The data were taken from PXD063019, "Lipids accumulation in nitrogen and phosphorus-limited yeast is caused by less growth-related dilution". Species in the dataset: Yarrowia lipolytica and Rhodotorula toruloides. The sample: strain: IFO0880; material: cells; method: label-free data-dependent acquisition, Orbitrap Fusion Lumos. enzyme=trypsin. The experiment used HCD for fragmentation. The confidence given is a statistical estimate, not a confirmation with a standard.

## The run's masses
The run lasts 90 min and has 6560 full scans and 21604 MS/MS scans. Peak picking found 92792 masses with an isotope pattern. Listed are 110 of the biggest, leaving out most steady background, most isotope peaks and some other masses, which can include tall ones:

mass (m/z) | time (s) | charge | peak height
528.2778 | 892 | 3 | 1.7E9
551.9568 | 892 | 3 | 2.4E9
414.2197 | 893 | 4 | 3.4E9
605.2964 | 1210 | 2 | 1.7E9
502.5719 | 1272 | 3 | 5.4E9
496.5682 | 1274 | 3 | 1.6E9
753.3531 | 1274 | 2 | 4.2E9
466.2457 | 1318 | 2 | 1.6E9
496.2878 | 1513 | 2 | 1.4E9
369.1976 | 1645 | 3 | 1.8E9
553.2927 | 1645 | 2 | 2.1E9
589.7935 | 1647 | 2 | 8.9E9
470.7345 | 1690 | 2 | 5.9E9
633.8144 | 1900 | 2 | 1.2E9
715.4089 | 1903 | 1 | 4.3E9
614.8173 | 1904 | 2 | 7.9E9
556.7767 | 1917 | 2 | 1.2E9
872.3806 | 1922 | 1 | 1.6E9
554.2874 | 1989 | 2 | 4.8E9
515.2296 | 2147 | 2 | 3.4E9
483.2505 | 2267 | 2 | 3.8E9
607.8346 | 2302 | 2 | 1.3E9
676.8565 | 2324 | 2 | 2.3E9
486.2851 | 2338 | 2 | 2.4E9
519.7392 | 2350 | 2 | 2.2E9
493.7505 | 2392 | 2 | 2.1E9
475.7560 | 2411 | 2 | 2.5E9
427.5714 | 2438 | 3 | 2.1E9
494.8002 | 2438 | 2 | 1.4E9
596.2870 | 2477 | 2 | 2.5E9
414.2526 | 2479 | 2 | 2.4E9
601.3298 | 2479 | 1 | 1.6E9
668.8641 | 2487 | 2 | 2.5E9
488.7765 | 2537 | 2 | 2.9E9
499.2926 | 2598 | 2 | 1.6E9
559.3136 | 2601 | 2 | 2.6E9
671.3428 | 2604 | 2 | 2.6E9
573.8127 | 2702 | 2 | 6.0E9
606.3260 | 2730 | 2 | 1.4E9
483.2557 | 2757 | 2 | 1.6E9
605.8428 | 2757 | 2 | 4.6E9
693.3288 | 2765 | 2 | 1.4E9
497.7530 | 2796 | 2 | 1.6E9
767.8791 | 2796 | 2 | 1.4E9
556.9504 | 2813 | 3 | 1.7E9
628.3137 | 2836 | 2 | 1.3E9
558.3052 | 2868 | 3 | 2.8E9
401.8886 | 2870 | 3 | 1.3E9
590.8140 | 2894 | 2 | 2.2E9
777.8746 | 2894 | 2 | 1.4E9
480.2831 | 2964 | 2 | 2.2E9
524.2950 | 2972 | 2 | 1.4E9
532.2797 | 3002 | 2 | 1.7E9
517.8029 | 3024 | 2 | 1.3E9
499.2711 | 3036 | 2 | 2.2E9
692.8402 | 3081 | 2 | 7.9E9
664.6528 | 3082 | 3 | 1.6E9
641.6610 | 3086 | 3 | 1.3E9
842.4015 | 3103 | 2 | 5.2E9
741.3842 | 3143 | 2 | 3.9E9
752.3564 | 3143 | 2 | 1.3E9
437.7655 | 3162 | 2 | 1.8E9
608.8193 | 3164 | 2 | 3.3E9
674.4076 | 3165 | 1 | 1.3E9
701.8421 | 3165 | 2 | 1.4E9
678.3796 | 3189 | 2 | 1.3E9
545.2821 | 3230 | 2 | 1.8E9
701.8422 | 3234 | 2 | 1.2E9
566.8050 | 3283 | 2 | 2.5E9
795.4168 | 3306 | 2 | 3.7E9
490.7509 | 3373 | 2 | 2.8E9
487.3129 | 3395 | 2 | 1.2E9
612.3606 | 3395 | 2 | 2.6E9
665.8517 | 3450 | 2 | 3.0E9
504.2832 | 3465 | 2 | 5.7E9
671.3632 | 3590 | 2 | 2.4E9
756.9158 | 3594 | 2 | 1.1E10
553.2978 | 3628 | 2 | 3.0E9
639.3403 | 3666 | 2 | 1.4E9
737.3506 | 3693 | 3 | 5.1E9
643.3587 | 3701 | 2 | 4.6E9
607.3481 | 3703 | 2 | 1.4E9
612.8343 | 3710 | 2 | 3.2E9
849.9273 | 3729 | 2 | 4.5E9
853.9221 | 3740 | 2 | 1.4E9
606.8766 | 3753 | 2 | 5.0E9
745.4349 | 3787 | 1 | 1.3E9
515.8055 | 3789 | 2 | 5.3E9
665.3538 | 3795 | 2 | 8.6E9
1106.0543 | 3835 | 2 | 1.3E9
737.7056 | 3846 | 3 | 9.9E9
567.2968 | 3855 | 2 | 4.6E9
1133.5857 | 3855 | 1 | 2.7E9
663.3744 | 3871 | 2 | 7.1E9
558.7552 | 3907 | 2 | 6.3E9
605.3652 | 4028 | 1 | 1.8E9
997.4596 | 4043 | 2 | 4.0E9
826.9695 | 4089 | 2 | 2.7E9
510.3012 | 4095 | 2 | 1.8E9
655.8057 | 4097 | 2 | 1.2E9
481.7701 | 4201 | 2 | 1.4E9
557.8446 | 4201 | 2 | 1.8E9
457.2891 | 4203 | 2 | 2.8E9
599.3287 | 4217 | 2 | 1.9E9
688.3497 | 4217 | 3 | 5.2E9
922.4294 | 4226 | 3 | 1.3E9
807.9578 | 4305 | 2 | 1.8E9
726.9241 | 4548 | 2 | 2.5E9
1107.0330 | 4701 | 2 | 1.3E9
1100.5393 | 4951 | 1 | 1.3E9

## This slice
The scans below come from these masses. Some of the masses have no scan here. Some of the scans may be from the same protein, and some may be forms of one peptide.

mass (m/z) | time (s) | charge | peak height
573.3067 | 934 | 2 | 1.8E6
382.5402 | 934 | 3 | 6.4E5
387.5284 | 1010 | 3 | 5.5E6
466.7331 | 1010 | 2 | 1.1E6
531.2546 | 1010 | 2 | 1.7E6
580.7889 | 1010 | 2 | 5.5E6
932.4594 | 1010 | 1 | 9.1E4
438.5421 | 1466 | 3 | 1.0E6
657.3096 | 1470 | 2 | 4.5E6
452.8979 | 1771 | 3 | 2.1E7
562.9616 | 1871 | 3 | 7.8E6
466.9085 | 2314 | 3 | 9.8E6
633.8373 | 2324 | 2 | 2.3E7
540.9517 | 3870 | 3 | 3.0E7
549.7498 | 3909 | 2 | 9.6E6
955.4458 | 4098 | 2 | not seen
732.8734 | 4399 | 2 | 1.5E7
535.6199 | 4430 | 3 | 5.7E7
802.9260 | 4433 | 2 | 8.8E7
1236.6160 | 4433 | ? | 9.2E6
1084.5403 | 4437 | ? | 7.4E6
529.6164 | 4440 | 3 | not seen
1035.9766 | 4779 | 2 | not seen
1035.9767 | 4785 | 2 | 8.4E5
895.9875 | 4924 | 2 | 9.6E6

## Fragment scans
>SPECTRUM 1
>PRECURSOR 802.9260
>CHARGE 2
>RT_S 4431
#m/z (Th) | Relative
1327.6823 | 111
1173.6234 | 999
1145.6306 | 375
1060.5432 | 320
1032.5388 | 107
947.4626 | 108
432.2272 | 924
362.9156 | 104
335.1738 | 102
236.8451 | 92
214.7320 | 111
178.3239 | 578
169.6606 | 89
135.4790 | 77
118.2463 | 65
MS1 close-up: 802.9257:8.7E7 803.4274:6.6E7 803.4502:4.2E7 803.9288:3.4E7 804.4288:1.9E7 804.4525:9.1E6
Match: RFGLEGAESLIPGMK
Posterior probability: 90%
Not ruled out: none close
Protein: 2-oxoglutarate dehydrogenase, mitochondrial (FGENESH: predicted gene_11.277, A0A0K3CN74)
Assigned peaks: y3+ = 335.1738 | y4+ = 432.2272 | b9+ = 947.4626 | b10+ = 1060.5432 | b11+ = 1173.6234 | b13+ = 1327.6823 | a10+ = 1032.5388 | a11+ = 1145.6306

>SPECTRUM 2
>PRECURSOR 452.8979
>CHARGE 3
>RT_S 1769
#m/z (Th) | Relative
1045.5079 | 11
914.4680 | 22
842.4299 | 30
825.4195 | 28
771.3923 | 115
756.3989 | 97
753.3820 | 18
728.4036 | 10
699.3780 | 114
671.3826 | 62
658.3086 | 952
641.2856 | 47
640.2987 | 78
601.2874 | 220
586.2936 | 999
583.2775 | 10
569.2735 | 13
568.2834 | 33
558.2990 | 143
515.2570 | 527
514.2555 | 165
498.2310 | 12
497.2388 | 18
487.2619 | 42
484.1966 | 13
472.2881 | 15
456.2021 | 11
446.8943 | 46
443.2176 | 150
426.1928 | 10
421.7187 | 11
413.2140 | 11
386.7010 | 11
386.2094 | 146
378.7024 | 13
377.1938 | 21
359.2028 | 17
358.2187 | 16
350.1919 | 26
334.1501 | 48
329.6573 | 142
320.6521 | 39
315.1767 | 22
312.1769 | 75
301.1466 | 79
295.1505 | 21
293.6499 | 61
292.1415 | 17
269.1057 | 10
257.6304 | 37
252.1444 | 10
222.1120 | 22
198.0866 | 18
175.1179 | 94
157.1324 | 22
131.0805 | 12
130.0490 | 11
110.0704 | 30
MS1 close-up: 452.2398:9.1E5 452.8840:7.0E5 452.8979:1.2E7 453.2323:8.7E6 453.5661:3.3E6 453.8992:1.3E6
Match: RSAAEALGSAMHR
Posterior probability: 99%
Not ruled out: none close
Protein: Actin cytoskeleton organization protein (FGENESH: predicted gene_7.191, A0A0K3CHD2)
Assigned peaks: y1+ = 175.1179 | y2+ = 312.1769 | y3+ = 443.2176 | y3++ = 222.1120 | y4+ = 514.2555 | y4++ = 257.6304 | y5+ = 601.2874 | y5++ = 301.1466 | y6+ = 658.3086 | y6++ = 329.6573 | y7+ = 771.3923 | y8+ = 842.4299 | y8++ = 421.7187 | b3+ = 315.1767 | b4+ = 386.2094 | b5+ = 515.2570 | b6+ = 586.2936 | b6++ = 293.6499 | b7+ = 699.3780 | b7++ = 350.1919 | b8+ = 756.3989 | b8++ = 378.7024 | b10+ = 914.4680 | b11+ = 1045.5079 | y2-NH3+ = 295.1505 | y3-NH3+ = 426.1928 | y5-H2O+ = 583.2775 | y5-H2O++ = 292.1415 | y6-H2O+ = 640.2987 | y6-NH3+ = 641.2856 | y6-H2O++ = 320.6521 | y7-H2O+ = 753.3820 | y7-H2O++ = 377.1938 | b5-NH3+ = 498.2310 | b6-H2O+ = 568.2834 | b9-H2O+ = 825.4195 | b9-H2O++ = 413.2140 | a4+ = 358.2187 | a5+ = 487.2619 | a6+ = 558.2990 | a7+ = 671.3826 | a8+ = 728.4036 | p-H2O+++ = 446.8943 | internal MH = 269.1057 | immonium H = 110.0704

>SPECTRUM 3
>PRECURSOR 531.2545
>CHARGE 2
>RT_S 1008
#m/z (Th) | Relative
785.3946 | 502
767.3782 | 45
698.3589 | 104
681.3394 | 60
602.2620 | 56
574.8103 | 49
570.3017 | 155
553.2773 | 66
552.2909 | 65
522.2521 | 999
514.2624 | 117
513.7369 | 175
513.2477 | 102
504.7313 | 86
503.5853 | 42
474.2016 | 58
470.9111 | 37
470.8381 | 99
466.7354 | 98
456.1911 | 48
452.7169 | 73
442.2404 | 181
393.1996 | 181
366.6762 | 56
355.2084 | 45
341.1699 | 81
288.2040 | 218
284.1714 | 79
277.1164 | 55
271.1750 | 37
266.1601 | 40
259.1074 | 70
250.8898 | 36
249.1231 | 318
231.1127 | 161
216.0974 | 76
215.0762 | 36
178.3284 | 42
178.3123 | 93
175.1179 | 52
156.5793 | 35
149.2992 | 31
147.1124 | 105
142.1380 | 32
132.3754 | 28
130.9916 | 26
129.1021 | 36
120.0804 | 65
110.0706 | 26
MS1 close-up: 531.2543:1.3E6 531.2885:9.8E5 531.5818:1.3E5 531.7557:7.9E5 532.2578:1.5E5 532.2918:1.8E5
Match: EFSQQSAHK
Posterior probability: 99%
Not ruled out: none close
Protein: 2-oxoglutarate dehydrogenase, mitochondrial (FGENESH: predicted gene_11.277, A0A0K3CN74)
Assigned peaks: y1+ = 147.1124 | y2+ = 284.1714 | y3+ = 355.2084 | y4+ = 442.2404 | y5+ = 570.3017 | y6+ = 698.3589 | y7+ = 785.3946 | y7++ = 393.1996 | y8++ = 466.7354 | b2+ = 277.1164 | y1-H2O+ = 129.1021 | y2-H2O+ = 266.1601 | y5-H2O+ = 552.2909 | y5-NH3+ = 553.2773 | y6-NH3+ = 681.3394 | y6-NH3++ = 341.1699 | y7-H2O+ = 767.3782 | b2-H2O+ = 259.1074 | b4-H2O+ = 474.2016 | b5-H2O+ = 602.2620 | a2+ = 249.1231 | p-H2O++ = 522.2521 | internal SQ = 216.0974 | immonium H = 110.0706 | immonium F = 120.0804

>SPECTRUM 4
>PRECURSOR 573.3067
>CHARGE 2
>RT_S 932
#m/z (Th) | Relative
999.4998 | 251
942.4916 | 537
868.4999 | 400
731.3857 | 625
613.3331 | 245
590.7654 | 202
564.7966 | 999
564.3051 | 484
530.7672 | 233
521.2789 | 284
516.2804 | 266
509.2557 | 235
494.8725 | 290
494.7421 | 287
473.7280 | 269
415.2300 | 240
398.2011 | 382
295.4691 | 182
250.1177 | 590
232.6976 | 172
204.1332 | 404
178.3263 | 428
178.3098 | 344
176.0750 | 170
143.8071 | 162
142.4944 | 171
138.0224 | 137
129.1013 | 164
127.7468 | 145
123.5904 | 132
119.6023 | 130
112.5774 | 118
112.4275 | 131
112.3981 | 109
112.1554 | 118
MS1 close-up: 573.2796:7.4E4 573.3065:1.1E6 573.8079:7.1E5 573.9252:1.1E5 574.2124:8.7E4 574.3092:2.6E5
Match: NYVRPTPNGK
Posterior probability: 99%
Not ruled out: none close
Protein: 2-oxoglutarate dehydrogenase, mitochondrial (FGENESH: predicted gene_11.277, A0A0K3CN74)
Assigned peaks: y2+ = 204.1332 | y4+ = 415.2300 | y5+ = 516.2804 | y6+ = 613.3331 | y8+ = 868.4999 | b6+ = 731.3857 | b8+ = 942.4916 | b9+ = 999.4998 | y1-H2O+ = 129.1013 | y4-NH3+ = 398.2011 | a2+ = 250.1177 | p-H2O++ = 564.3051 | p-NH3++ = 564.7966

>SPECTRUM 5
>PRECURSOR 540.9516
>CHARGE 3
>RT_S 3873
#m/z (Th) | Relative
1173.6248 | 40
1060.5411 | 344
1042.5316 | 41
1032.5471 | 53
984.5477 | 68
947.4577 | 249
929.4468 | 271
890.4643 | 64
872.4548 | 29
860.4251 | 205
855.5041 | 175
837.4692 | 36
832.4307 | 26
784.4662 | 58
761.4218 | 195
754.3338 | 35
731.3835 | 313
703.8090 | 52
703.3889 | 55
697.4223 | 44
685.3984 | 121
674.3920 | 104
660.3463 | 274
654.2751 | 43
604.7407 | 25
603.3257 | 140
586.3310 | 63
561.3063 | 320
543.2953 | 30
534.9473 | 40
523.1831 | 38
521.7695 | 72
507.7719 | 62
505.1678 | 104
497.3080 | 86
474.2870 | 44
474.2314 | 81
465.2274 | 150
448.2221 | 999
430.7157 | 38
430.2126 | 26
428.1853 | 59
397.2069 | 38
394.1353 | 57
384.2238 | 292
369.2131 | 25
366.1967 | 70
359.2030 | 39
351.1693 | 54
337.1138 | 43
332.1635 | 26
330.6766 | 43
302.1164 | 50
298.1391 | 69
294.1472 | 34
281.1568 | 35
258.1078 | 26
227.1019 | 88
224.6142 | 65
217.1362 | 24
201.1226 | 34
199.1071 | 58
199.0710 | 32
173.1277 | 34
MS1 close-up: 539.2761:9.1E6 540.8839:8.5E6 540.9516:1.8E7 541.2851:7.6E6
Compared with scan 1, this peptide measures about 16.00 Da heavier. The peaks in common include that scan's b9+, b10+ and b11+. Shifted by that mass: scan 1's y3+ to 351.1693, y4+ to 448.2221.
Match: RFGLEGAESLIPGM(ox)K
Posterior probability: 99%
Not ruled out: none close
Protein: 2-oxoglutarate dehydrogenase, mitochondrial (FGENESH: predicted gene_11.277, A0A0K3CN74)
Assigned peaks: y2+ = 294.1472 | y3+ = 351.1693 | y4+ = 448.2221 | y4++ = 224.6142 | y5+ = 561.3063 | y5++ = 281.1568 | y6+ = 674.3920 | y7+ = 761.4218 | y8+ = 890.4643 | b4+ = 474.2870 | b5+ = 603.3257 | b6+ = 660.3463 | b6++ = 330.6766 | b7+ = 731.3835 | b7++ = 366.1967 | b8+ = 860.4251 | b8++ = 430.7157 | b9+ = 947.4577 | b9++ = 474.2314 | b10+ = 1060.5411 | b11+ = 1173.6248 | y4-CH4SO+ = 384.2238 | y4-H2O+ = 430.2126 | y5-CH4SO+ = 497.3080 | y7-CH4SO+ = 697.4223 | y8-H2O+ = 872.4548 | b9-H2O+ = 929.4468 | b9-H2O++ = 465.2274 | b10-H2O+ = 1042.5316 | b10-H2O++ = 521.7695 | a7+ = 703.3889 | a8+ = 832.4307 | a10+ = 1032.5471 | p-H2O+++ = 534.9473 | internal SL-CO = 173.1277 | internal SL = 201.1226 | internal EGA = 258.1078 | internal PGM(ox) = 302.1164

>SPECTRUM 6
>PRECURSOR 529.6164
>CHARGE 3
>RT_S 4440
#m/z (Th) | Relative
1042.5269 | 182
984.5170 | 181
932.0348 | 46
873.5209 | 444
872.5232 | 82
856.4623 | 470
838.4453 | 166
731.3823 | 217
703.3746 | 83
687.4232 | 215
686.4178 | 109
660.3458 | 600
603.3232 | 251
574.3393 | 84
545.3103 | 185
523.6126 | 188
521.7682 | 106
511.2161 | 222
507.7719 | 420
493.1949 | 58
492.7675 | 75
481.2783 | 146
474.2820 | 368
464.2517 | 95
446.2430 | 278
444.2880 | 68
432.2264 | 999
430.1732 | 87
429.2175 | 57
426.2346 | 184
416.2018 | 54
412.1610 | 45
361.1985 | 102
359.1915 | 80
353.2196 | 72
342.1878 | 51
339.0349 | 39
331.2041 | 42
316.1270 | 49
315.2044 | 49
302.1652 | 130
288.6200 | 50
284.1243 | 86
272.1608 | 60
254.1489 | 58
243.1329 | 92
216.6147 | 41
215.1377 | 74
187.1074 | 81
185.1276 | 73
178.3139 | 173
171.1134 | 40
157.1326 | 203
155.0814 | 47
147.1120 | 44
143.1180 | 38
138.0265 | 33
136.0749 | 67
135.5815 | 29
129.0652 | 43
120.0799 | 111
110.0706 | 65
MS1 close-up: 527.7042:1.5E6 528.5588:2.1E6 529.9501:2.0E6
Compared with scan 5, the neutral mass is about 34.01 Da lighter. The peaks in common include scan 5's b4+, b5+, b6+ and b7+. Moved by the same mass: scan 5's y8+ to 856.4623.
Match: RFGLEGAES(-h2o)LIPGMK
Posterior probability: 50%
Not ruled out: RFGLEGAE(-h2o)SLIPGMK 40%
Protein: 2-oxoglutarate dehydrogenase, mitochondrial (FGENESH: predicted gene_11.277, A0A0K3CN74)
Assigned peaks (top candidate): y1+ = 147.1120 | y4+ = 432.2264 | y4++ = 216.6147 | y5+ = 545.3103 | y8+ = 856.4623 | y9++ = 464.2517 | y10+ = 984.5170 | b3+ = 361.1985 | b4+ = 474.2820 | b5+ = 603.3232 | b5++ = 302.1652 | b6+ = 660.3458 | b7+ = 731.3823 | b10+ = 1042.5269 | b10++ = 521.7682 | y8-H2O+ = 838.4453 | p-H2O+++ = 523.6126 | internal GA = 129.0652 | internal GL-CO = 143.1180 | internal PG = 155.0814 | internal GL = 171.1134 | internal LE-CO = 215.1377 | internal LE = 243.1329 | immonium F = 120.0799

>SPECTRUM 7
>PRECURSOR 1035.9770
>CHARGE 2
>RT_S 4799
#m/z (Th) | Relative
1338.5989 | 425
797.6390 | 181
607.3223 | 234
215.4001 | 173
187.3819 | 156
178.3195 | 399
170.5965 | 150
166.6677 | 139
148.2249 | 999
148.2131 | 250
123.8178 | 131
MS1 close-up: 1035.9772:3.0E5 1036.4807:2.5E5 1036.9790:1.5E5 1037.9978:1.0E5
Match: AVGVSAM(ox)TGEGMDELFDAVR
Posterior probability: 60%
Not ruled out: none close
Protein: GPN-loop GTPase (FGENESH: predicted gene_9.443, A0A0K3CPX6), if the peptide is right
Assigned peaks: y5+ = 607.3223 | y12+ = 1338.5989

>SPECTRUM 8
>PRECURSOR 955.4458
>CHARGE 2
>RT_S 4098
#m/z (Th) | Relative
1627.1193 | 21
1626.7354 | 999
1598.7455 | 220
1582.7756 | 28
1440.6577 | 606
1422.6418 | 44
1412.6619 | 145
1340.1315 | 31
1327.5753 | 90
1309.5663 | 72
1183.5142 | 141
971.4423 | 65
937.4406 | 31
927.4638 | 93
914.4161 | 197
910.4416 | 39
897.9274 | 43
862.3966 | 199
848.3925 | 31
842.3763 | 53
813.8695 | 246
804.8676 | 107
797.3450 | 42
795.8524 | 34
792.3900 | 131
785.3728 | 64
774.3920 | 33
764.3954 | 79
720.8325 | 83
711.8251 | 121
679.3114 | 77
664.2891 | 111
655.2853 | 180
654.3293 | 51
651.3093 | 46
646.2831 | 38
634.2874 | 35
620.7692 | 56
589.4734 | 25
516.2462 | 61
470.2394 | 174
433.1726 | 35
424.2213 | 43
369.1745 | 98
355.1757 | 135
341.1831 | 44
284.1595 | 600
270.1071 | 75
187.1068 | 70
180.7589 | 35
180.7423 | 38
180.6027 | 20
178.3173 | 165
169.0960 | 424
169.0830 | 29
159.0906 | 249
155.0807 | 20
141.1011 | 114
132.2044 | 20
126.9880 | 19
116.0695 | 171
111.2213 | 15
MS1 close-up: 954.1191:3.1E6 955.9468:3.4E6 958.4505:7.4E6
Match: RGTGPGGAMEGPDGSLWPAP
Posterior probability: 99%
Not ruled out: none close
Protein: GPN-loop GTPase (FGENESH: predicted gene_9.443, A0A0K3CPX6)
Assigned peaks: y1+ = 116.0695 | y2+ = 187.1068 | y3+ = 284.1595 | y4+ = 470.2394 | b8+ = 654.3293 | b9+ = 785.3728 | b10+ = 914.4161 | b11+ = 971.4423 | b13+ = 1183.5142 | b14++ = 620.7692 | b15+ = 1327.5753 | b15++ = 664.2891 | b16+ = 1440.6577 | b16++ = 720.8325 | b17+ = 1626.7354 | b17++ = 813.8695 | b18++ = 862.3966 | b19++ = 897.9274 | y2-H2O+ = 169.0960 | b4-NH3+ = 355.1757 | b15-H2O+ = 1309.5663 | b15-H2O++ = 655.2853 | b16-H2O+ = 1422.6418 | b16-H2O++ = 711.8251 | b17-H2O++ = 804.8676 | a16+ = 1412.6619 | a17+ = 1598.7455 | internal GP = 155.0807 | internal GPD = 270.1071 | immonium W = 159.0906

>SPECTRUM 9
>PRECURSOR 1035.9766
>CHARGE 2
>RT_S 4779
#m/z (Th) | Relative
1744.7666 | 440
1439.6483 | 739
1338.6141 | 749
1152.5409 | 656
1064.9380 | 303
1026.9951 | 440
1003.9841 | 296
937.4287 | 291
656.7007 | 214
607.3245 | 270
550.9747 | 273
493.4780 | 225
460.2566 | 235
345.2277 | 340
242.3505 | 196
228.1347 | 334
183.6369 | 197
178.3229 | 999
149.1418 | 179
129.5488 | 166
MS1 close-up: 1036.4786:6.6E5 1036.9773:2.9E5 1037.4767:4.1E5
Match: AVGVSAM(ox)TGEGMDELFDAVR
Posterior probability: 90%
Not ruled out: none close
Protein: GPN-loop GTPase (FGENESH: predicted gene_9.443, A0A0K3CPX6)
Assigned peaks: y3+ = 345.2277 | y4+ = 460.2566 | y5+ = 607.3245 | y10+ = 1152.5409 | y12+ = 1338.6141 | y13+ = 1439.6483 | y16+ = 1744.7666 | b3+ = 228.1347 | p-CH4SO++ = 1003.9841 | p-H2O++ = 1026.9951

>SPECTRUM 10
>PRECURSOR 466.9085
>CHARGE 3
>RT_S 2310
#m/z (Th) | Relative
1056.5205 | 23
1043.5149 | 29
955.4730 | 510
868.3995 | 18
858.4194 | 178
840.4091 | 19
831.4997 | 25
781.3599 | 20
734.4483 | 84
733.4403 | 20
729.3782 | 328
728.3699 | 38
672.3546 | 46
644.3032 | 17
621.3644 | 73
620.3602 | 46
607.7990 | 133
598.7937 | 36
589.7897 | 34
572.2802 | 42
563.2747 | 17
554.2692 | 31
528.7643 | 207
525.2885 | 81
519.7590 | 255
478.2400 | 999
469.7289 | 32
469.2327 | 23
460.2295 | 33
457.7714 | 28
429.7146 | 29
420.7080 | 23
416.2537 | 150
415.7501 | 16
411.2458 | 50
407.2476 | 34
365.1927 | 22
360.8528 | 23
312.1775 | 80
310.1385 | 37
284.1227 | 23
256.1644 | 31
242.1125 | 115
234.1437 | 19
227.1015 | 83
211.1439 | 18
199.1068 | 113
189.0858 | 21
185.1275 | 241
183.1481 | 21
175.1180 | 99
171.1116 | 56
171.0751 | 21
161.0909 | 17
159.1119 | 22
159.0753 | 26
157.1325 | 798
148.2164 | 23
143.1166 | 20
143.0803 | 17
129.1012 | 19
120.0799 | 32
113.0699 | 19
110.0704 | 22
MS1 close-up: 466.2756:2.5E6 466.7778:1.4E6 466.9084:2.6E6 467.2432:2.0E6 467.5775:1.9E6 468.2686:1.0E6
Match: AIASTPEGFNVHR
Posterior probability: 99%
Not ruled out: none close
Protein: 2-oxoglutarate dehydrogenase, mitochondrial (FGENESH: predicted gene_11.277, A0A0K3CN74)
Assigned peaks: y1+ = 175.1180 | y2+ = 312.1775 | y3+ = 411.2458 | y4+ = 525.2885 | y5+ = 672.3546 | y6+ = 729.3782 | y6++ = 365.1927 | y7+ = 858.4194 | y7++ = 429.7146 | y8+ = 955.4730 | y8++ = 478.2400 | y9+ = 1056.5205 | y9++ = 528.7643 | y10++ = 572.2802 | y11++ = 607.7990 | b2+ = 185.1275 | b3+ = 256.1644 | y7-H2O+ = 840.4091 | y7-H2O++ = 420.7080 | y8-H2O++ = 469.2327 | y8-NH3++ = 469.7289 | y9-H2O++ = 519.7590 | y10-H2O++ = 563.2747 | y11-H2O++ = 598.7937 | a2+ = 157.1325 | internal AS = 159.0753 | internal ST-CO = 161.0909 | internal ST-H2O = 171.0751 | internal TP-CO = 171.1116 | internal ST = 189.0858 | internal TP = 199.1068 | internal PE = 227.1015 | internal PEG = 284.1227 | internal PEGFNV = 644.3032 | immonium H = 110.0704 | immonium F = 120.0799

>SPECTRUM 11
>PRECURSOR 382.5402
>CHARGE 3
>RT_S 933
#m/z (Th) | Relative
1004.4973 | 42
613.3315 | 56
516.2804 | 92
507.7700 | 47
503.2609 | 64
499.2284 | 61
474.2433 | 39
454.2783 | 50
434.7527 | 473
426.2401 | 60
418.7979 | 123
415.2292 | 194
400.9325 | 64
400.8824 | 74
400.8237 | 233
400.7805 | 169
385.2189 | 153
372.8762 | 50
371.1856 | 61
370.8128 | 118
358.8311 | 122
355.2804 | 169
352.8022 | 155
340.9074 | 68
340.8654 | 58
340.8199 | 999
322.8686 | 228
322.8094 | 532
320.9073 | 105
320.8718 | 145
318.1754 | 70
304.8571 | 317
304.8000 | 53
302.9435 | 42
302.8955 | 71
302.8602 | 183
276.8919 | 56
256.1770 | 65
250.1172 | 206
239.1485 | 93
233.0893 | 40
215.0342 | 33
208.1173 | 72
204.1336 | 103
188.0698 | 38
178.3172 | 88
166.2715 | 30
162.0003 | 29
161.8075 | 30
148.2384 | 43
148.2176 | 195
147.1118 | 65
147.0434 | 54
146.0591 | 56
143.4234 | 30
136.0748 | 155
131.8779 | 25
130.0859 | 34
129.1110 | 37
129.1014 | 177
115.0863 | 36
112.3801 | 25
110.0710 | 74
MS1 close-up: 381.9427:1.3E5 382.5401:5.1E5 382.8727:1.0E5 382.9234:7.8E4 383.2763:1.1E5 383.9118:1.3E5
The same neutral mass as scan 4, at another charge and at about the same time. Shared peaks include scan 4's y2+, y4+, y5+ and y6+.
Match: NYVRPTPNGK
Posterior probability: 99%
Not ruled out: none close
Protein: 2-oxoglutarate dehydrogenase, mitochondrial (FGENESH: predicted gene_11.277, A0A0K3CN74)
Assigned peaks: y1+ = 147.1118 | y2+ = 204.1336 | y3+ = 318.1754 | y4+ = 415.2292 | y4++ = 208.1173 | y5+ = 516.2804 | y6+ = 613.3315 | y7++ = 385.2189 | y8++ = 434.7527 | y1-H2O+ = 129.1014 | y1-NH3+ = 130.0859 | y8-NH3++ = 426.2401 | y9-NH3++ = 507.7700 | a2+ = 250.1172 | internal VRPT = 454.2783 | immonium Y = 136.0748

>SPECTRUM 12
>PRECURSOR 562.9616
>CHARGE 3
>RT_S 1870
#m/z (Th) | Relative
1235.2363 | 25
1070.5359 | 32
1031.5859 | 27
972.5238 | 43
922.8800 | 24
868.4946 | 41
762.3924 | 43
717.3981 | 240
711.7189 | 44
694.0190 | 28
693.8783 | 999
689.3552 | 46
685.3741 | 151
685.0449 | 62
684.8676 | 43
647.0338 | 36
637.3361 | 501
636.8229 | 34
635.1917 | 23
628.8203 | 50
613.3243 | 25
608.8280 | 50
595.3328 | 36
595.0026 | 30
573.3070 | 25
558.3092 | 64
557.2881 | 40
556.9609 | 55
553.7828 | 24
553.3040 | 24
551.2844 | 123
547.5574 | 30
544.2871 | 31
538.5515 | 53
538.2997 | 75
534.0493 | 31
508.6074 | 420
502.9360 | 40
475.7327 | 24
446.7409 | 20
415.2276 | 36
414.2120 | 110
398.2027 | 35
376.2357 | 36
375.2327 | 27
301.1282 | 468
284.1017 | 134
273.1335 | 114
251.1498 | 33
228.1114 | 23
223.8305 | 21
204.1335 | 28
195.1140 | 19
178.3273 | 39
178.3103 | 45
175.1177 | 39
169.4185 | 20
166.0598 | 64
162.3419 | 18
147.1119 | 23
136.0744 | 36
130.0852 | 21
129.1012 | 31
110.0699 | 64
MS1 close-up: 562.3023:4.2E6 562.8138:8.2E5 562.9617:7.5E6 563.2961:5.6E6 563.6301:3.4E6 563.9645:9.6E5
Against scan 4, this peptide measures about 541.26 Da heavier. The peaks in common include scan 4's y2+, y4+, y6+ and y8+.
Match: YHLGANYVRPTPNGK
Posterior probability: 99%
Not ruled out: none close
Protein: 2-oxoglutarate dehydrogenase, mitochondrial (FGENESH: predicted gene_11.277, A0A0K3CN74)
Assigned peaks: y1+ = 147.1119 | y2+ = 204.1335 | y4+ = 415.2276 | y6+ = 613.3243 | y8+ = 868.4946 | y10++ = 573.3070 | y11++ = 608.8280 | y12++ = 637.3361 | y13++ = 693.8783 | y14++ = 762.3924 | y14+++ = 508.6074 | b2+ = 301.1282 | b3+ = 414.2120 | b11++ = 636.8229 | y1-H2O+ = 129.1012 | y1-NH3+ = 130.0852 | y4-NH3+ = 398.2027 | y12-NH3++ = 628.8203 | y13-H2O++ = 684.8676 | y13-NH3++ = 685.3741 | a2+ = 273.1335 | p-H2O+++ = 556.9609 | p-NH3+++ = 557.2881 | internal HL = 251.1498 | immonium H = 110.0699 | immonium Y = 136.0744

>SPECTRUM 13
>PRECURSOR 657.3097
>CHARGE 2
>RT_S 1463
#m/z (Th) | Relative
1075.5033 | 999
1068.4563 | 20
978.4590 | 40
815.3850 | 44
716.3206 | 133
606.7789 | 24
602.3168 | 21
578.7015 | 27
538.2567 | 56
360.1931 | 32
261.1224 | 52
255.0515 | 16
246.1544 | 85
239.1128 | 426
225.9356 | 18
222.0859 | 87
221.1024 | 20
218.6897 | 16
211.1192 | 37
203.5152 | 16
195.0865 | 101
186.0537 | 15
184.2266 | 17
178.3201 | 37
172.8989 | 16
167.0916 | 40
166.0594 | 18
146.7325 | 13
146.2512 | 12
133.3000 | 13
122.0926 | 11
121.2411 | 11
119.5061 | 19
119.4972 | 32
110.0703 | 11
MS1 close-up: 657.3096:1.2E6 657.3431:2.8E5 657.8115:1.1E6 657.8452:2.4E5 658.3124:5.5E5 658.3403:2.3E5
Match: THPYVPEEDAR
Posterior probability: 99%
Not ruled out: none close
Protein: FGENESH: predicted gene_3.505 protein (FGENESH: predicted gene_3.505, A0A0K3CBC2)
Assigned peaks: y2+ = 246.1544 | y6+ = 716.3206 | y7+ = 815.3850 | y8+ = 978.4590 | y9+ = 1075.5033 | y9++ = 538.2567 | y10++ = 606.7789 | b2+ = 239.1128 | b9+ = 1068.4563 | b2-H2O+ = 221.1024 | a2+ = 211.1192 | internal PY = 261.1224 | internal PYV = 360.1931 | immonium H = 110.0703

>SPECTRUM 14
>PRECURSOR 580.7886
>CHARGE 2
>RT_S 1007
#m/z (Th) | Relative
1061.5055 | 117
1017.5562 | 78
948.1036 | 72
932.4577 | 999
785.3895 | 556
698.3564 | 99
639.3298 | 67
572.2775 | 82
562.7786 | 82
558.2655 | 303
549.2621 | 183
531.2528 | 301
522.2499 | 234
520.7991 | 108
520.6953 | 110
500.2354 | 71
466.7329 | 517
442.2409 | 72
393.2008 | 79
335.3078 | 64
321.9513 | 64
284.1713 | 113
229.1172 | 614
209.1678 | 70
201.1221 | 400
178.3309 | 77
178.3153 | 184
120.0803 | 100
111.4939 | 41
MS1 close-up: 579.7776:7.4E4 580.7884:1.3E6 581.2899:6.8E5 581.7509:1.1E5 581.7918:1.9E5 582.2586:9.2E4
Relative to scan 3, the neutral mass is about 99.07 Da heavier. The two peak together, so the shorter may have broken off the longer in the ion source. The peaks in common include that scan's y2+, y4+, y6+, y7+, y7++ and y8++.
Match: VEFSQQSAHK
Posterior probability: 99%
Not ruled out: none close
Protein: 2-oxoglutarate dehydrogenase, mitochondrial (FGENESH: predicted gene_11.277, A0A0K3CN74)
Assigned peaks: y2+ = 284.1713 | y4+ = 442.2409 | y6+ = 698.3564 | y7+ = 785.3895 | y7++ = 393.2008 | y8+ = 932.4577 | y8++ = 466.7329 | y9+ = 1061.5055 | y9++ = 531.2528 | b2+ = 229.1172 | y9-H2O++ = 522.2499 | a2+ = 201.1221 | p-NH3++ = 572.2775 | immonium F = 120.0803

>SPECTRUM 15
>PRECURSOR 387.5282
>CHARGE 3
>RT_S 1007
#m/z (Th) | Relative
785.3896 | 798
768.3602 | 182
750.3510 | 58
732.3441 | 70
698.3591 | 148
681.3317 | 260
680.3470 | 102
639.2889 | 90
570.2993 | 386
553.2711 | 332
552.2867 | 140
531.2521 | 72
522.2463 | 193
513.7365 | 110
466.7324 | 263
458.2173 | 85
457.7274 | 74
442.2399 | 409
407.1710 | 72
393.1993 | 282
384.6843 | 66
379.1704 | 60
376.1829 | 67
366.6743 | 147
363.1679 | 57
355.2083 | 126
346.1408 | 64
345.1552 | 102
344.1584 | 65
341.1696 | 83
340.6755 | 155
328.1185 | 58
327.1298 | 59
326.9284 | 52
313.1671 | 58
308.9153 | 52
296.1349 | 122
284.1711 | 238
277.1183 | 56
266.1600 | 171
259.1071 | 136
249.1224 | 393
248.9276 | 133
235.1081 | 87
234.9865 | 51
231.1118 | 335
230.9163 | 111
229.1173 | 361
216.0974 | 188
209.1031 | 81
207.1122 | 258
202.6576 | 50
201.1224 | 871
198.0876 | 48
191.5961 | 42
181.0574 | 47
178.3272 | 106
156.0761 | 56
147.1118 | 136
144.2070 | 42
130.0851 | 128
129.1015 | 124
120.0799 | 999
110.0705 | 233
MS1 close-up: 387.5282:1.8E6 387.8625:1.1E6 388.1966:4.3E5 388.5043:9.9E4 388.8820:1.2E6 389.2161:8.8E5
The same neutral mass as scan 14, in a different charge state and at about the same time. Shared peaks include that scan's b2+, y2+, y4+, y6+, y7+, y7++, y8++ and y9++.
Match: VEFSQQSAHK
Posterior probability: 99%
Not ruled out: none close
Protein: 2-oxoglutarate dehydrogenase, mitochondrial (FGENESH: predicted gene_11.277, A0A0K3CN74)
Assigned peaks: y1+ = 147.1118 | y2+ = 284.1711 | y3+ = 355.2083 | y4+ = 442.2399 | y5+ = 570.2993 | y6+ = 698.3591 | y7+ = 785.3896 | y7++ = 393.1993 | y8++ = 466.7324 | y9++ = 531.2521 | b2+ = 229.1173 | b3+ = 376.1829 | y1-H2O+ = 129.1015 | y1-NH3+ = 130.0851 | y2-H2O+ = 266.1600 | y5-H2O+ = 552.2867 | y5-NH3+ = 553.2711 | y6-H2O+ = 680.3470 | y6-NH3+ = 681.3317 | y6-H2O++ = 340.6755 | y6-NH3++ = 341.1696 | y7-NH3+ = 768.3602 | y7-NH3++ = 384.6843 | y8-H2O++ = 457.7274 | y8-NH3++ = 458.2173 | y9-H2O++ = 522.2463 | a2+ = 201.1224 | internal SQ-H2O = 198.0876 | internal FS-CO = 207.1122 | internal AH = 209.1031 | internal SQ = 216.0974 | internal FS = 235.1081 | internal EF-CO = 249.1224 | internal EF-H2O = 259.1071 | internal EF = 277.1183 | internal SAH = 296.1349 | internal SQQ = 344.1584 | internal FSQ-H2O = 345.1552 | internal FSQ = 363.1679 | immonium H = 110.0705 | immonium F = 120.0799

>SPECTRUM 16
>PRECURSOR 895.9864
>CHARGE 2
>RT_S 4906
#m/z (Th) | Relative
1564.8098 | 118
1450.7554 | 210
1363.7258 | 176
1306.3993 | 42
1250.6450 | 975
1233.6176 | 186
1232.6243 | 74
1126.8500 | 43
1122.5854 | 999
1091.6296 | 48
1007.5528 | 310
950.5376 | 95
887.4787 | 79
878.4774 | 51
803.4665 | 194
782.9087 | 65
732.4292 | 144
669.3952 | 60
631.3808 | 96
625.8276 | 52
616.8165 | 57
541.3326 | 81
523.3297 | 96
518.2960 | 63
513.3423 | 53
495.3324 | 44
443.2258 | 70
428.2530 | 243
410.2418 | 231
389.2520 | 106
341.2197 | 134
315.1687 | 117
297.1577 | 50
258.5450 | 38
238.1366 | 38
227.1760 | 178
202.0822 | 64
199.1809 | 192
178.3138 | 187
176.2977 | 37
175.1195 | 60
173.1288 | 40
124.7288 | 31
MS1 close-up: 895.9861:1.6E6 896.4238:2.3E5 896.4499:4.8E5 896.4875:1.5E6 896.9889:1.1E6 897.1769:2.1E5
Match: LINSLQDGFATLETLR
Posterior probability: 99%
Not ruled out: none close
Protein: Actin cytoskeleton organization protein (FGENESH: predicted gene_7.191, A0A0K3CHD2)
Assigned peaks: y1+ = 175.1195 | y3+ = 389.2520 | y4+ = 518.2960 | y5+ = 631.3808 | y6+ = 732.4292 | y7+ = 803.4665 | y8+ = 950.5376 | y9+ = 1007.5528 | y10+ = 1122.5854 | y11+ = 1250.6450 | y11++ = 625.8276 | y12+ = 1363.7258 | y13+ = 1450.7554 | y14+ = 1564.8098 | y14++ = 782.9087 | b2+ = 227.1760 | b3+ = 341.2197 | b4+ = 428.2530 | b5+ = 541.3326 | b6+ = 669.3952 | y11-H2O+ = 1232.6243 | y11-NH3+ = 1233.6176 | y11-H2O++ = 616.8165 | b4-H2O+ = 410.2418 | b5-H2O+ = 523.3297 | a2+ = 199.1809 | a5+ = 513.3423 | p-NH3++ = 887.4787 | internal NS = 202.0822 | internal INS-H2O = 297.1577 | internal INS = 315.1687 | internal NSLQ = 443.2258

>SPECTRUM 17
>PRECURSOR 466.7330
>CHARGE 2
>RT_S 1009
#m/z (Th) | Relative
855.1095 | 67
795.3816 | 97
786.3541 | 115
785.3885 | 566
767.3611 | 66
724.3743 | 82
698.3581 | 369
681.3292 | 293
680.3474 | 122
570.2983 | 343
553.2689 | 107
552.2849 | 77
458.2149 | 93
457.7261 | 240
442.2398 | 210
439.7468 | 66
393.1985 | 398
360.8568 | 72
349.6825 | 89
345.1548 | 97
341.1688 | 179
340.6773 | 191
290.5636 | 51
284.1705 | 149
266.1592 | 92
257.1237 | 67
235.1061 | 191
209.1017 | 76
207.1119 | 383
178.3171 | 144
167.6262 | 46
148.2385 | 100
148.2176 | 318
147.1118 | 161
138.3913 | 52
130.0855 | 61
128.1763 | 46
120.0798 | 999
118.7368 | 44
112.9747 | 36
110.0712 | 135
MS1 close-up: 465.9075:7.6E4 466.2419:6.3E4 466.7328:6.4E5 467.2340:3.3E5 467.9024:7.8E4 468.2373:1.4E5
Relative to scan 3, the neutral mass is about 129.04 Da lighter. The two peak together, so the shorter may have broken off the longer in the ion source. Recurring here: scan 3's y1+, y2+, y4+, y5+, y6+, y7+ and y7++.
Match: FSQQSAHK
Posterior probability: 99%
Not ruled out: none close
Protein: 2-oxoglutarate dehydrogenase, mitochondrial (FGENESH: predicted gene_11.277, A0A0K3CN74)
Assigned peaks: y1+ = 147.1118 | y2+ = 284.1705 | y4+ = 442.2398 | y5+ = 570.2983 | y6+ = 698.3581 | y6++ = 349.6825 | y7+ = 785.3885 | y7++ = 393.1985 | b2+ = 235.1061 | b7+ = 786.3541 | y1-NH3+ = 130.0855 | y2-H2O+ = 266.1592 | y5-H2O+ = 552.2849 | y5-NH3+ = 553.2689 | y6-H2O+ = 680.3474 | y6-NH3+ = 681.3292 | y6-H2O++ = 340.6773 | y6-NH3++ = 341.1688 | b3-H2O+ = 345.1548 | a2+ = 207.1119 | p-H2O++ = 457.7261 | p-NH3++ = 458.2149 | internal AH = 209.1017 | internal QQ = 257.1237 | immonium H = 110.0712 | immonium F = 120.0798

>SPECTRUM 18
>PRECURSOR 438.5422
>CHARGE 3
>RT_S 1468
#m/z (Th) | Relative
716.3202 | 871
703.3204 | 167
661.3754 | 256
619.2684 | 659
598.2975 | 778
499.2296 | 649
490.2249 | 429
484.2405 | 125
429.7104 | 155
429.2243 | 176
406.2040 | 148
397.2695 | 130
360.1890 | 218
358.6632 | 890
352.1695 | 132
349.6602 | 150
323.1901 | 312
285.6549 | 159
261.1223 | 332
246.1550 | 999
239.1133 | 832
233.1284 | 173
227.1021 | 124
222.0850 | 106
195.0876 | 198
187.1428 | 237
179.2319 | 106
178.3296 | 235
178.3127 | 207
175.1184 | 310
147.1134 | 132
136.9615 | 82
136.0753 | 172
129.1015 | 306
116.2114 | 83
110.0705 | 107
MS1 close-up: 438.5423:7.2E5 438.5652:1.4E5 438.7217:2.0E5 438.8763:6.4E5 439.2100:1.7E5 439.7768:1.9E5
Same neutral mass as scan 13, in a different charge state and at about the same time. Recurring here: that scan's b2+, y2+ and y6+.
Match: THPYVPEEDAR
Posterior probability: 99%
Not ruled out: none close
Protein: FGENESH: predicted gene_3.505 protein (FGENESH: predicted gene_3.505, A0A0K3CBC2)
Assigned peaks: y1+ = 175.1184 | y2+ = 246.1550 | y4+ = 490.2249 | y5+ = 619.2684 | y6+ = 716.3202 | y6++ = 358.6632 | b2+ = 239.1133 | b4+ = 499.2296 | b5+ = 598.2975 | y6-H2O++ = 349.6602 | internal PE = 227.1021 | internal PY-CO = 233.1284 | internal PY = 261.1223 | internal PYV = 360.1890 | immonium H = 110.0705 | immonium Y = 136.0753

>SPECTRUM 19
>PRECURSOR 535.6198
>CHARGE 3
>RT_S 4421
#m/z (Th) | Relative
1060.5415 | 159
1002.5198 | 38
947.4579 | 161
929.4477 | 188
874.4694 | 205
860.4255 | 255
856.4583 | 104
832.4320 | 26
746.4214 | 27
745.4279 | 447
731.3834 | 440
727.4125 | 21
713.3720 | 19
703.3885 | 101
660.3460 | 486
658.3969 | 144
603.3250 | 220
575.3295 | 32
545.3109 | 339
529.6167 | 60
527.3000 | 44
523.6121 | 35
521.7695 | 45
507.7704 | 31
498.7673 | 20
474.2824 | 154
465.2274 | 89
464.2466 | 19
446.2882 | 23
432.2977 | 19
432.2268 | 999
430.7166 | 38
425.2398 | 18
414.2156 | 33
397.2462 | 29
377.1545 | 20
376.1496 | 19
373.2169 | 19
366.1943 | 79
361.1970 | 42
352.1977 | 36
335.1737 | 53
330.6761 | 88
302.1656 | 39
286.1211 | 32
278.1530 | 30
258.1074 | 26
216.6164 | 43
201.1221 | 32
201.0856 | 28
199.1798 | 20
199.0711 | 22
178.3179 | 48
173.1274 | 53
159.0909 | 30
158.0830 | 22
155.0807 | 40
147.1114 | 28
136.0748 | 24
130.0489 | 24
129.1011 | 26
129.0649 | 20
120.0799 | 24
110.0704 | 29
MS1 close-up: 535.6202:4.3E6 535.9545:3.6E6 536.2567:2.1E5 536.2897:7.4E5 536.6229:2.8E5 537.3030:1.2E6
The same neutral mass as scan 1, at another charge and at about the same time. Shared peaks include that scan's b9+, b10+, y3+ and y4+.
Match: RFGLEGAESLIPGMK
Posterior probability: 99%
Not ruled out: none close
Protein: 2-oxoglutarate dehydrogenase, mitochondrial (FGENESH: predicted gene_11.277, A0A0K3CN74)
Assigned peaks: y1+ = 147.1114 | y2+ = 278.1530 | y3+ = 335.1737 | y4+ = 432.2268 | y4++ = 216.6164 | y5+ = 545.3109 | y6+ = 658.3969 | y7+ = 745.4279 | y7++ = 373.2169 | y8+ = 874.4694 | y10+ = 1002.5198 | b3+ = 361.1970 | b4+ = 474.2824 | b5+ = 603.3250 | b5++ = 302.1656 | b6+ = 660.3460 | b6++ = 330.6761 | b7+ = 731.3834 | b7++ = 366.1943 | b8+ = 860.4255 | b8++ = 430.7166 | b9+ = 947.4579 | b10+ = 1060.5415 | y1-H2O+ = 129.1011 | y4-H2O+ = 414.2156 | y7-H2O+ = 727.4125 | y8-H2O+ = 856.4583 | y9-H2O++ = 464.2466 | b7-H2O+ = 713.3720 | b9-H2O+ = 929.4477 | b9-H2O++ = 465.2274 | b10-H2O++ = 521.7695 | a4+ = 446.2882 | a5+ = 575.3295 | a7+ = 703.3885 | a8+ = 832.4320 | p-H2O+++ = 529.6167 | internal GA = 129.0649 | internal PG = 155.0807 | internal SL-CO = 173.1274 | internal AE = 201.0856 | internal SL = 201.1221 | internal EGA = 258.1074 | internal PGM = 286.1211 | immonium F = 120.0799

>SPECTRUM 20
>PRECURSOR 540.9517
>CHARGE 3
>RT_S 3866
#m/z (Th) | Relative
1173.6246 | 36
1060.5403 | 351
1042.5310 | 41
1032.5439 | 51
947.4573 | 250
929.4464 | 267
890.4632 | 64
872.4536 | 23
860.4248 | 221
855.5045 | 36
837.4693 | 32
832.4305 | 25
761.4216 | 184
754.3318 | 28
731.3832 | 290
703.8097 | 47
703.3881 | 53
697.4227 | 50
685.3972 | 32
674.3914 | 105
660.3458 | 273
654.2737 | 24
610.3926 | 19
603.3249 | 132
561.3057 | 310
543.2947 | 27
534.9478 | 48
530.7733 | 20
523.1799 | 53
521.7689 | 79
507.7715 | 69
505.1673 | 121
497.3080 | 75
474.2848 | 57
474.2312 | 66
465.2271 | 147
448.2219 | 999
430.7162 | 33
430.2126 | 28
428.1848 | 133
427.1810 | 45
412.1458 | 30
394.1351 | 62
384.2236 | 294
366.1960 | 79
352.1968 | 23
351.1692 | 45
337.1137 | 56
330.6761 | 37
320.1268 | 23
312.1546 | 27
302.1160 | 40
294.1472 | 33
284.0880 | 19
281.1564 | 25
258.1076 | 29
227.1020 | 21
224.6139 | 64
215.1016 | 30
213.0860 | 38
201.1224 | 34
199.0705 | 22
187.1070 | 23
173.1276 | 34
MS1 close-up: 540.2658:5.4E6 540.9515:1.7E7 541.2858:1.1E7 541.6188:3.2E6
Same precursor as scan 5 and at about the same time. Recurring here: scan 5's y3+, y4+, y4++, y5+, y5++, y6+, y7+ and y8+.
Match: RFGLEGAESLIPGM(ox)K
Posterior probability: 99%
Not ruled out: none close
Protein: 2-oxoglutarate dehydrogenase, mitochondrial (FGENESH: predicted gene_11.277, A0A0K3CN74)
Assigned peaks: y2+ = 294.1472 | y3+ = 351.1692 | y4+ = 448.2219 | y4++ = 224.6139 | y5+ = 561.3057 | y5++ = 281.1564 | y6+ = 674.3914 | y7+ = 761.4216 | y8+ = 890.4632 | b4+ = 474.2848 | b5+ = 603.3249 | b6+ = 660.3458 | b6++ = 330.6761 | b7+ = 731.3832 | b7++ = 366.1960 | b8+ = 860.4248 | b8++ = 430.7162 | b9+ = 947.4573 | b9++ = 474.2312 | b10+ = 1060.5403 | b10++ = 530.7733 | b11+ = 1173.6246 | y4-CH4SO+ = 384.2236 | y4-H2O+ = 430.2126 | y5-CH4SO+ = 497.3080 | y6-CH4SO+ = 610.3926 | y7-CH4SO+ = 697.4227 | y8-H2O+ = 872.4536 | b9-H2O+ = 929.4464 | b9-H2O++ = 465.2271 | b10-H2O+ = 1042.5310 | b10-H2O++ = 521.7689 | a7+ = 703.3881 | a8+ = 832.4305 | a10+ = 1032.5439 | p-H2O+++ = 534.9478 | internal SL-CO = 173.1276 | internal SL = 201.1224 | internal EGA = 258.1076 | internal PGM(ox) = 302.1160

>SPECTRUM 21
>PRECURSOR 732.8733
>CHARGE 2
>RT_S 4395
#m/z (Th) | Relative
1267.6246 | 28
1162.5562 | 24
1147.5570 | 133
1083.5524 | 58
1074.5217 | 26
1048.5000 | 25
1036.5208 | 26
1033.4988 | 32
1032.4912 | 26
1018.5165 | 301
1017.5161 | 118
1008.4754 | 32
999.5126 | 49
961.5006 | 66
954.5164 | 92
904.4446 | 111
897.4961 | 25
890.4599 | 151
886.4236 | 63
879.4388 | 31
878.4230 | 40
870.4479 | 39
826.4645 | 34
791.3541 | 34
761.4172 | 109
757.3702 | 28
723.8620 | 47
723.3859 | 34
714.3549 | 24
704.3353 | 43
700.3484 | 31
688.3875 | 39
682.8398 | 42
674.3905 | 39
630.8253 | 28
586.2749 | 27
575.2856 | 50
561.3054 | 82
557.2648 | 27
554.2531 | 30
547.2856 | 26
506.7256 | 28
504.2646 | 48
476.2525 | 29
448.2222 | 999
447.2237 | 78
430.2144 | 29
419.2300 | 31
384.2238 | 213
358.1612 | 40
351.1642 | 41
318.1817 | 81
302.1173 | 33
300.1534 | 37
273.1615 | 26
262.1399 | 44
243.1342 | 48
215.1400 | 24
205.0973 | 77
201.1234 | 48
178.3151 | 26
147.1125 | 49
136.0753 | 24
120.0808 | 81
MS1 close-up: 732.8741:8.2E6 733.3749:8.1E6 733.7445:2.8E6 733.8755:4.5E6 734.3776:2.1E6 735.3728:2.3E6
Compared with scan 5, this peptide measures about 156.10 Da lighter. Shared peaks include that scan's y3+, y4+, y5+, y6+, y7+ and y8+. Shifted by that mass: scan 5's b4+ to 318.1817 (b3+ here), b5+ to 447.2237 (b4+ here), b7+ to 575.2856 (b6+ here), b8+ to 704.3353 (b7+ here), b9+ to 791.3541 (b8+ here).
Match: FGLEGAESLIPGM(ox)K
Posterior probability: 99%
Not ruled out: none close
Protein: 2-oxoglutarate dehydrogenase, mitochondrial (FGENESH: predicted gene_11.277, A0A0K3CN74)
Assigned peaks: y1+ = 147.1125 | y3+ = 351.1642 | y4+ = 448.2222 | y5+ = 561.3054 | y6+ = 674.3905 | y7+ = 761.4172 | y8+ = 890.4599 | y9+ = 961.5006 | y10+ = 1018.5165 | y11+ = 1147.5570 | y12++ = 630.8253 | b2+ = 205.0973 | b3+ = 318.1817 | b4+ = 447.2237 | b6+ = 575.2856 | b7+ = 704.3353 | b8+ = 791.3541 | b9+ = 904.4446 | b10+ = 1017.5161 | y4-CH4SO+ = 384.2238 | y4-H2O+ = 430.2144 | y8-CH4SO+ = 826.4645 | y9-CH4SO+ = 897.4961 | b6-H2O+ = 557.2648 | b9-H2O+ = 886.4236 | b10-H2O+ = 999.5126 | a4+ = 419.2300 | a6+ = 547.2856 | p-H2O++ = 723.8620 | internal SL = 201.1234 | internal LE-CO = 215.1400 | internal LE = 243.1342 | internal GLE = 300.1534 | internal PGM(ox) = 302.1173 | immonium F = 120.0808

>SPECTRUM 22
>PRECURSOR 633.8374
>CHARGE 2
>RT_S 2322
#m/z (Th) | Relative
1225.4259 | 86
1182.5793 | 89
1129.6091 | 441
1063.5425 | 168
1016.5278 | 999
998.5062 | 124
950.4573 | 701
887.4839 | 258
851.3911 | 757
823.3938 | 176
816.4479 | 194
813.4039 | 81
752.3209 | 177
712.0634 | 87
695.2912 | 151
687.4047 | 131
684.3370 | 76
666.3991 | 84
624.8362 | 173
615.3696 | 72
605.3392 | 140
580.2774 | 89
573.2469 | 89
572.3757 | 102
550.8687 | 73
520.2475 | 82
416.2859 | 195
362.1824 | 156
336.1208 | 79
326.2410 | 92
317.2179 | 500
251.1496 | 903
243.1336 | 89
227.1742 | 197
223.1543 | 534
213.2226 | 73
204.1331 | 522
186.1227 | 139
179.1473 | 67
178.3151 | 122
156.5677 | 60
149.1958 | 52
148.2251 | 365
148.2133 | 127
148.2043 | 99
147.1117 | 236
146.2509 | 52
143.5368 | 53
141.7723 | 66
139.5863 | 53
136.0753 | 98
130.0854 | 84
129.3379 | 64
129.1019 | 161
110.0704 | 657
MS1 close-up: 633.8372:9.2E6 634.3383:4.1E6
Match: HLEAEDGVVLGK
Posterior probability: 99%
Not ruled out: none close
Protein: 2-oxoglutarate dehydrogenase, mitochondrial (FGENESH: predicted gene_11.277, A0A0K3CN74)
Assigned peaks: y1+ = 147.1117 | y2+ = 204.1331 | y3+ = 317.2179 | y4+ = 416.2859 | y6+ = 572.3757 | y7+ = 687.4047 | y8+ = 816.4479 | y9+ = 887.4839 | y10+ = 1016.5278 | y11+ = 1129.6091 | b2+ = 251.1496 | b5+ = 580.2774 | b6+ = 695.2912 | b7+ = 752.3209 | b8+ = 851.3911 | b9+ = 950.4573 | b10+ = 1063.5425 | y1-H2O+ = 129.1019 | y1-NH3+ = 130.0854 | y2-H2O+ = 186.1227 | y10-H2O+ = 998.5062 | b3-H2O+ = 362.1824 | a2+ = 223.1543 | a8+ = 823.3938 | p-H2O++ = 624.8362 | internal LE = 243.1336 | immonium H = 110.0704

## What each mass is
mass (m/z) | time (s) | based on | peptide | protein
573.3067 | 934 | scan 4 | NYVRPTPNGK | 2-oxoglutarate dehydrogenase, mitochondrial (A0A0K3CN74)
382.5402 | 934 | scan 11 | NYVRPTPNGK | 2-oxoglutarate dehydrogenase, mitochondrial (A0A0K3CN74)
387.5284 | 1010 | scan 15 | VEFSQQSAHK | 2-oxoglutarate dehydrogenase, mitochondrial (A0A0K3CN74)
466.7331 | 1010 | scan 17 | FSQQSAHK | 2-oxoglutarate dehydrogenase, mitochondrial (A0A0K3CN74)
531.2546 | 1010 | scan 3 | EFSQQSAHK | 2-oxoglutarate dehydrogenase, mitochondrial (A0A0K3CN74)
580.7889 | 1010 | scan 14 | VEFSQQSAHK | 2-oxoglutarate dehydrogenase, mitochondrial (A0A0K3CN74)
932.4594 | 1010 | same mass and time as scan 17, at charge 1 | FSQQSAHK | 2-oxoglutarate dehydrogenase, mitochondrial (A0A0K3CN74)
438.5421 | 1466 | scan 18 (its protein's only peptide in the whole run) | THPYVPEEDAR | FGENESH: predicted gene_3.505 protein (A0A0K3CBC2) (rests on one peptide)
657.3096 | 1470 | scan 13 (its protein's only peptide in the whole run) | THPYVPEEDAR | FGENESH: predicted gene_3.505 protein (A0A0K3CBC2) (rests on one peptide)
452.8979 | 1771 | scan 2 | RSAAEALGSAMHR | Actin cytoskeleton organization protein (A0A0K3CHD2)
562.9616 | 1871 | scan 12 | YHLGANYVRPTPNGK | 2-oxoglutarate dehydrogenase, mitochondrial (A0A0K3CN74)
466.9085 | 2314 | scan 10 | AIASTPEGFNVHR | 2-oxoglutarate dehydrogenase, mitochondrial (A0A0K3CN74)
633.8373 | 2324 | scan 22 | HLEAEDGVVLGK | 2-oxoglutarate dehydrogenase, mitochondrial (A0A0K3CN74)
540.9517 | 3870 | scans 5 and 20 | RFGLEGAESLIPGM(ox)K | 2-oxoglutarate dehydrogenase, mitochondrial (A0A0K3CN74)
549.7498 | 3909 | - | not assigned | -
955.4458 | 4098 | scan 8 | RGTGPGGAMEGPDGSLWPAP | GPN-loop GTPase (A0A0K3CPX6)
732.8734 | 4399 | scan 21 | FGLEGAESLIPGM(ox)K | 2-oxoglutarate dehydrogenase, mitochondrial (A0A0K3CN74)
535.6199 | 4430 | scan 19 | RFGLEGAESLIPGMK | 2-oxoglutarate dehydrogenase, mitochondrial (A0A0K3CN74)
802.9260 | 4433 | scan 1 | RFGLEGAESLIPGMK | 2-oxoglutarate dehydrogenase, mitochondrial (A0A0K3CN74)
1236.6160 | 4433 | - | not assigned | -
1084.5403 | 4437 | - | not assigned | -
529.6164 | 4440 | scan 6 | RFGLEGAES(-h2o)LIPGMK (site uncertain) | 2-oxoglutarate dehydrogenase, mitochondrial (A0A0K3CN74)
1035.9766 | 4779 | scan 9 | AVGVSAM(ox)TGEGMDELFDAVR | GPN-loop GTPase (A0A0K3CPX6)
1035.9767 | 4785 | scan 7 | AVGVSAM(ox)TGEGMDELFDAVR (uncertain) | GPN-loop GTPase (A0A0K3CPX6), if the peptide is right
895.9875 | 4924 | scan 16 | LINSLQDGFATLETLR | Actin cytoskeleton organization protein (A0A0K3CHD2)

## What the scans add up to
- Scans 1, 3, 4, 5, 6, 10, 11, 12, 14, 15, 17, 19, 20, 21 and 22: 9 peptides of 2-oxoglutarate dehydrogenase, mitochondrial (FGENESH: predicted gene_11.277, A0A0K3CN74). These scans cover residues 384-398, 456-470, 482-493, 726-738 and 1128-1137 of its 1141 residues.
- Scans 2 and 16: 2 peptides of Actin cytoskeleton organization protein (FGENESH: predicted gene_7.191, A0A0K3CHD2). These scans cover residues 669-684 and 935-947 of its 951 residues.
- Scans 8 and 9: 2 peptides of GPN-loop GTPase (FGENESH: predicted gene_9.443, A0A0K3CPX6). These scans cover residues 246-265 and 359-378 of its 378 residues. Scan 7 may belong here too.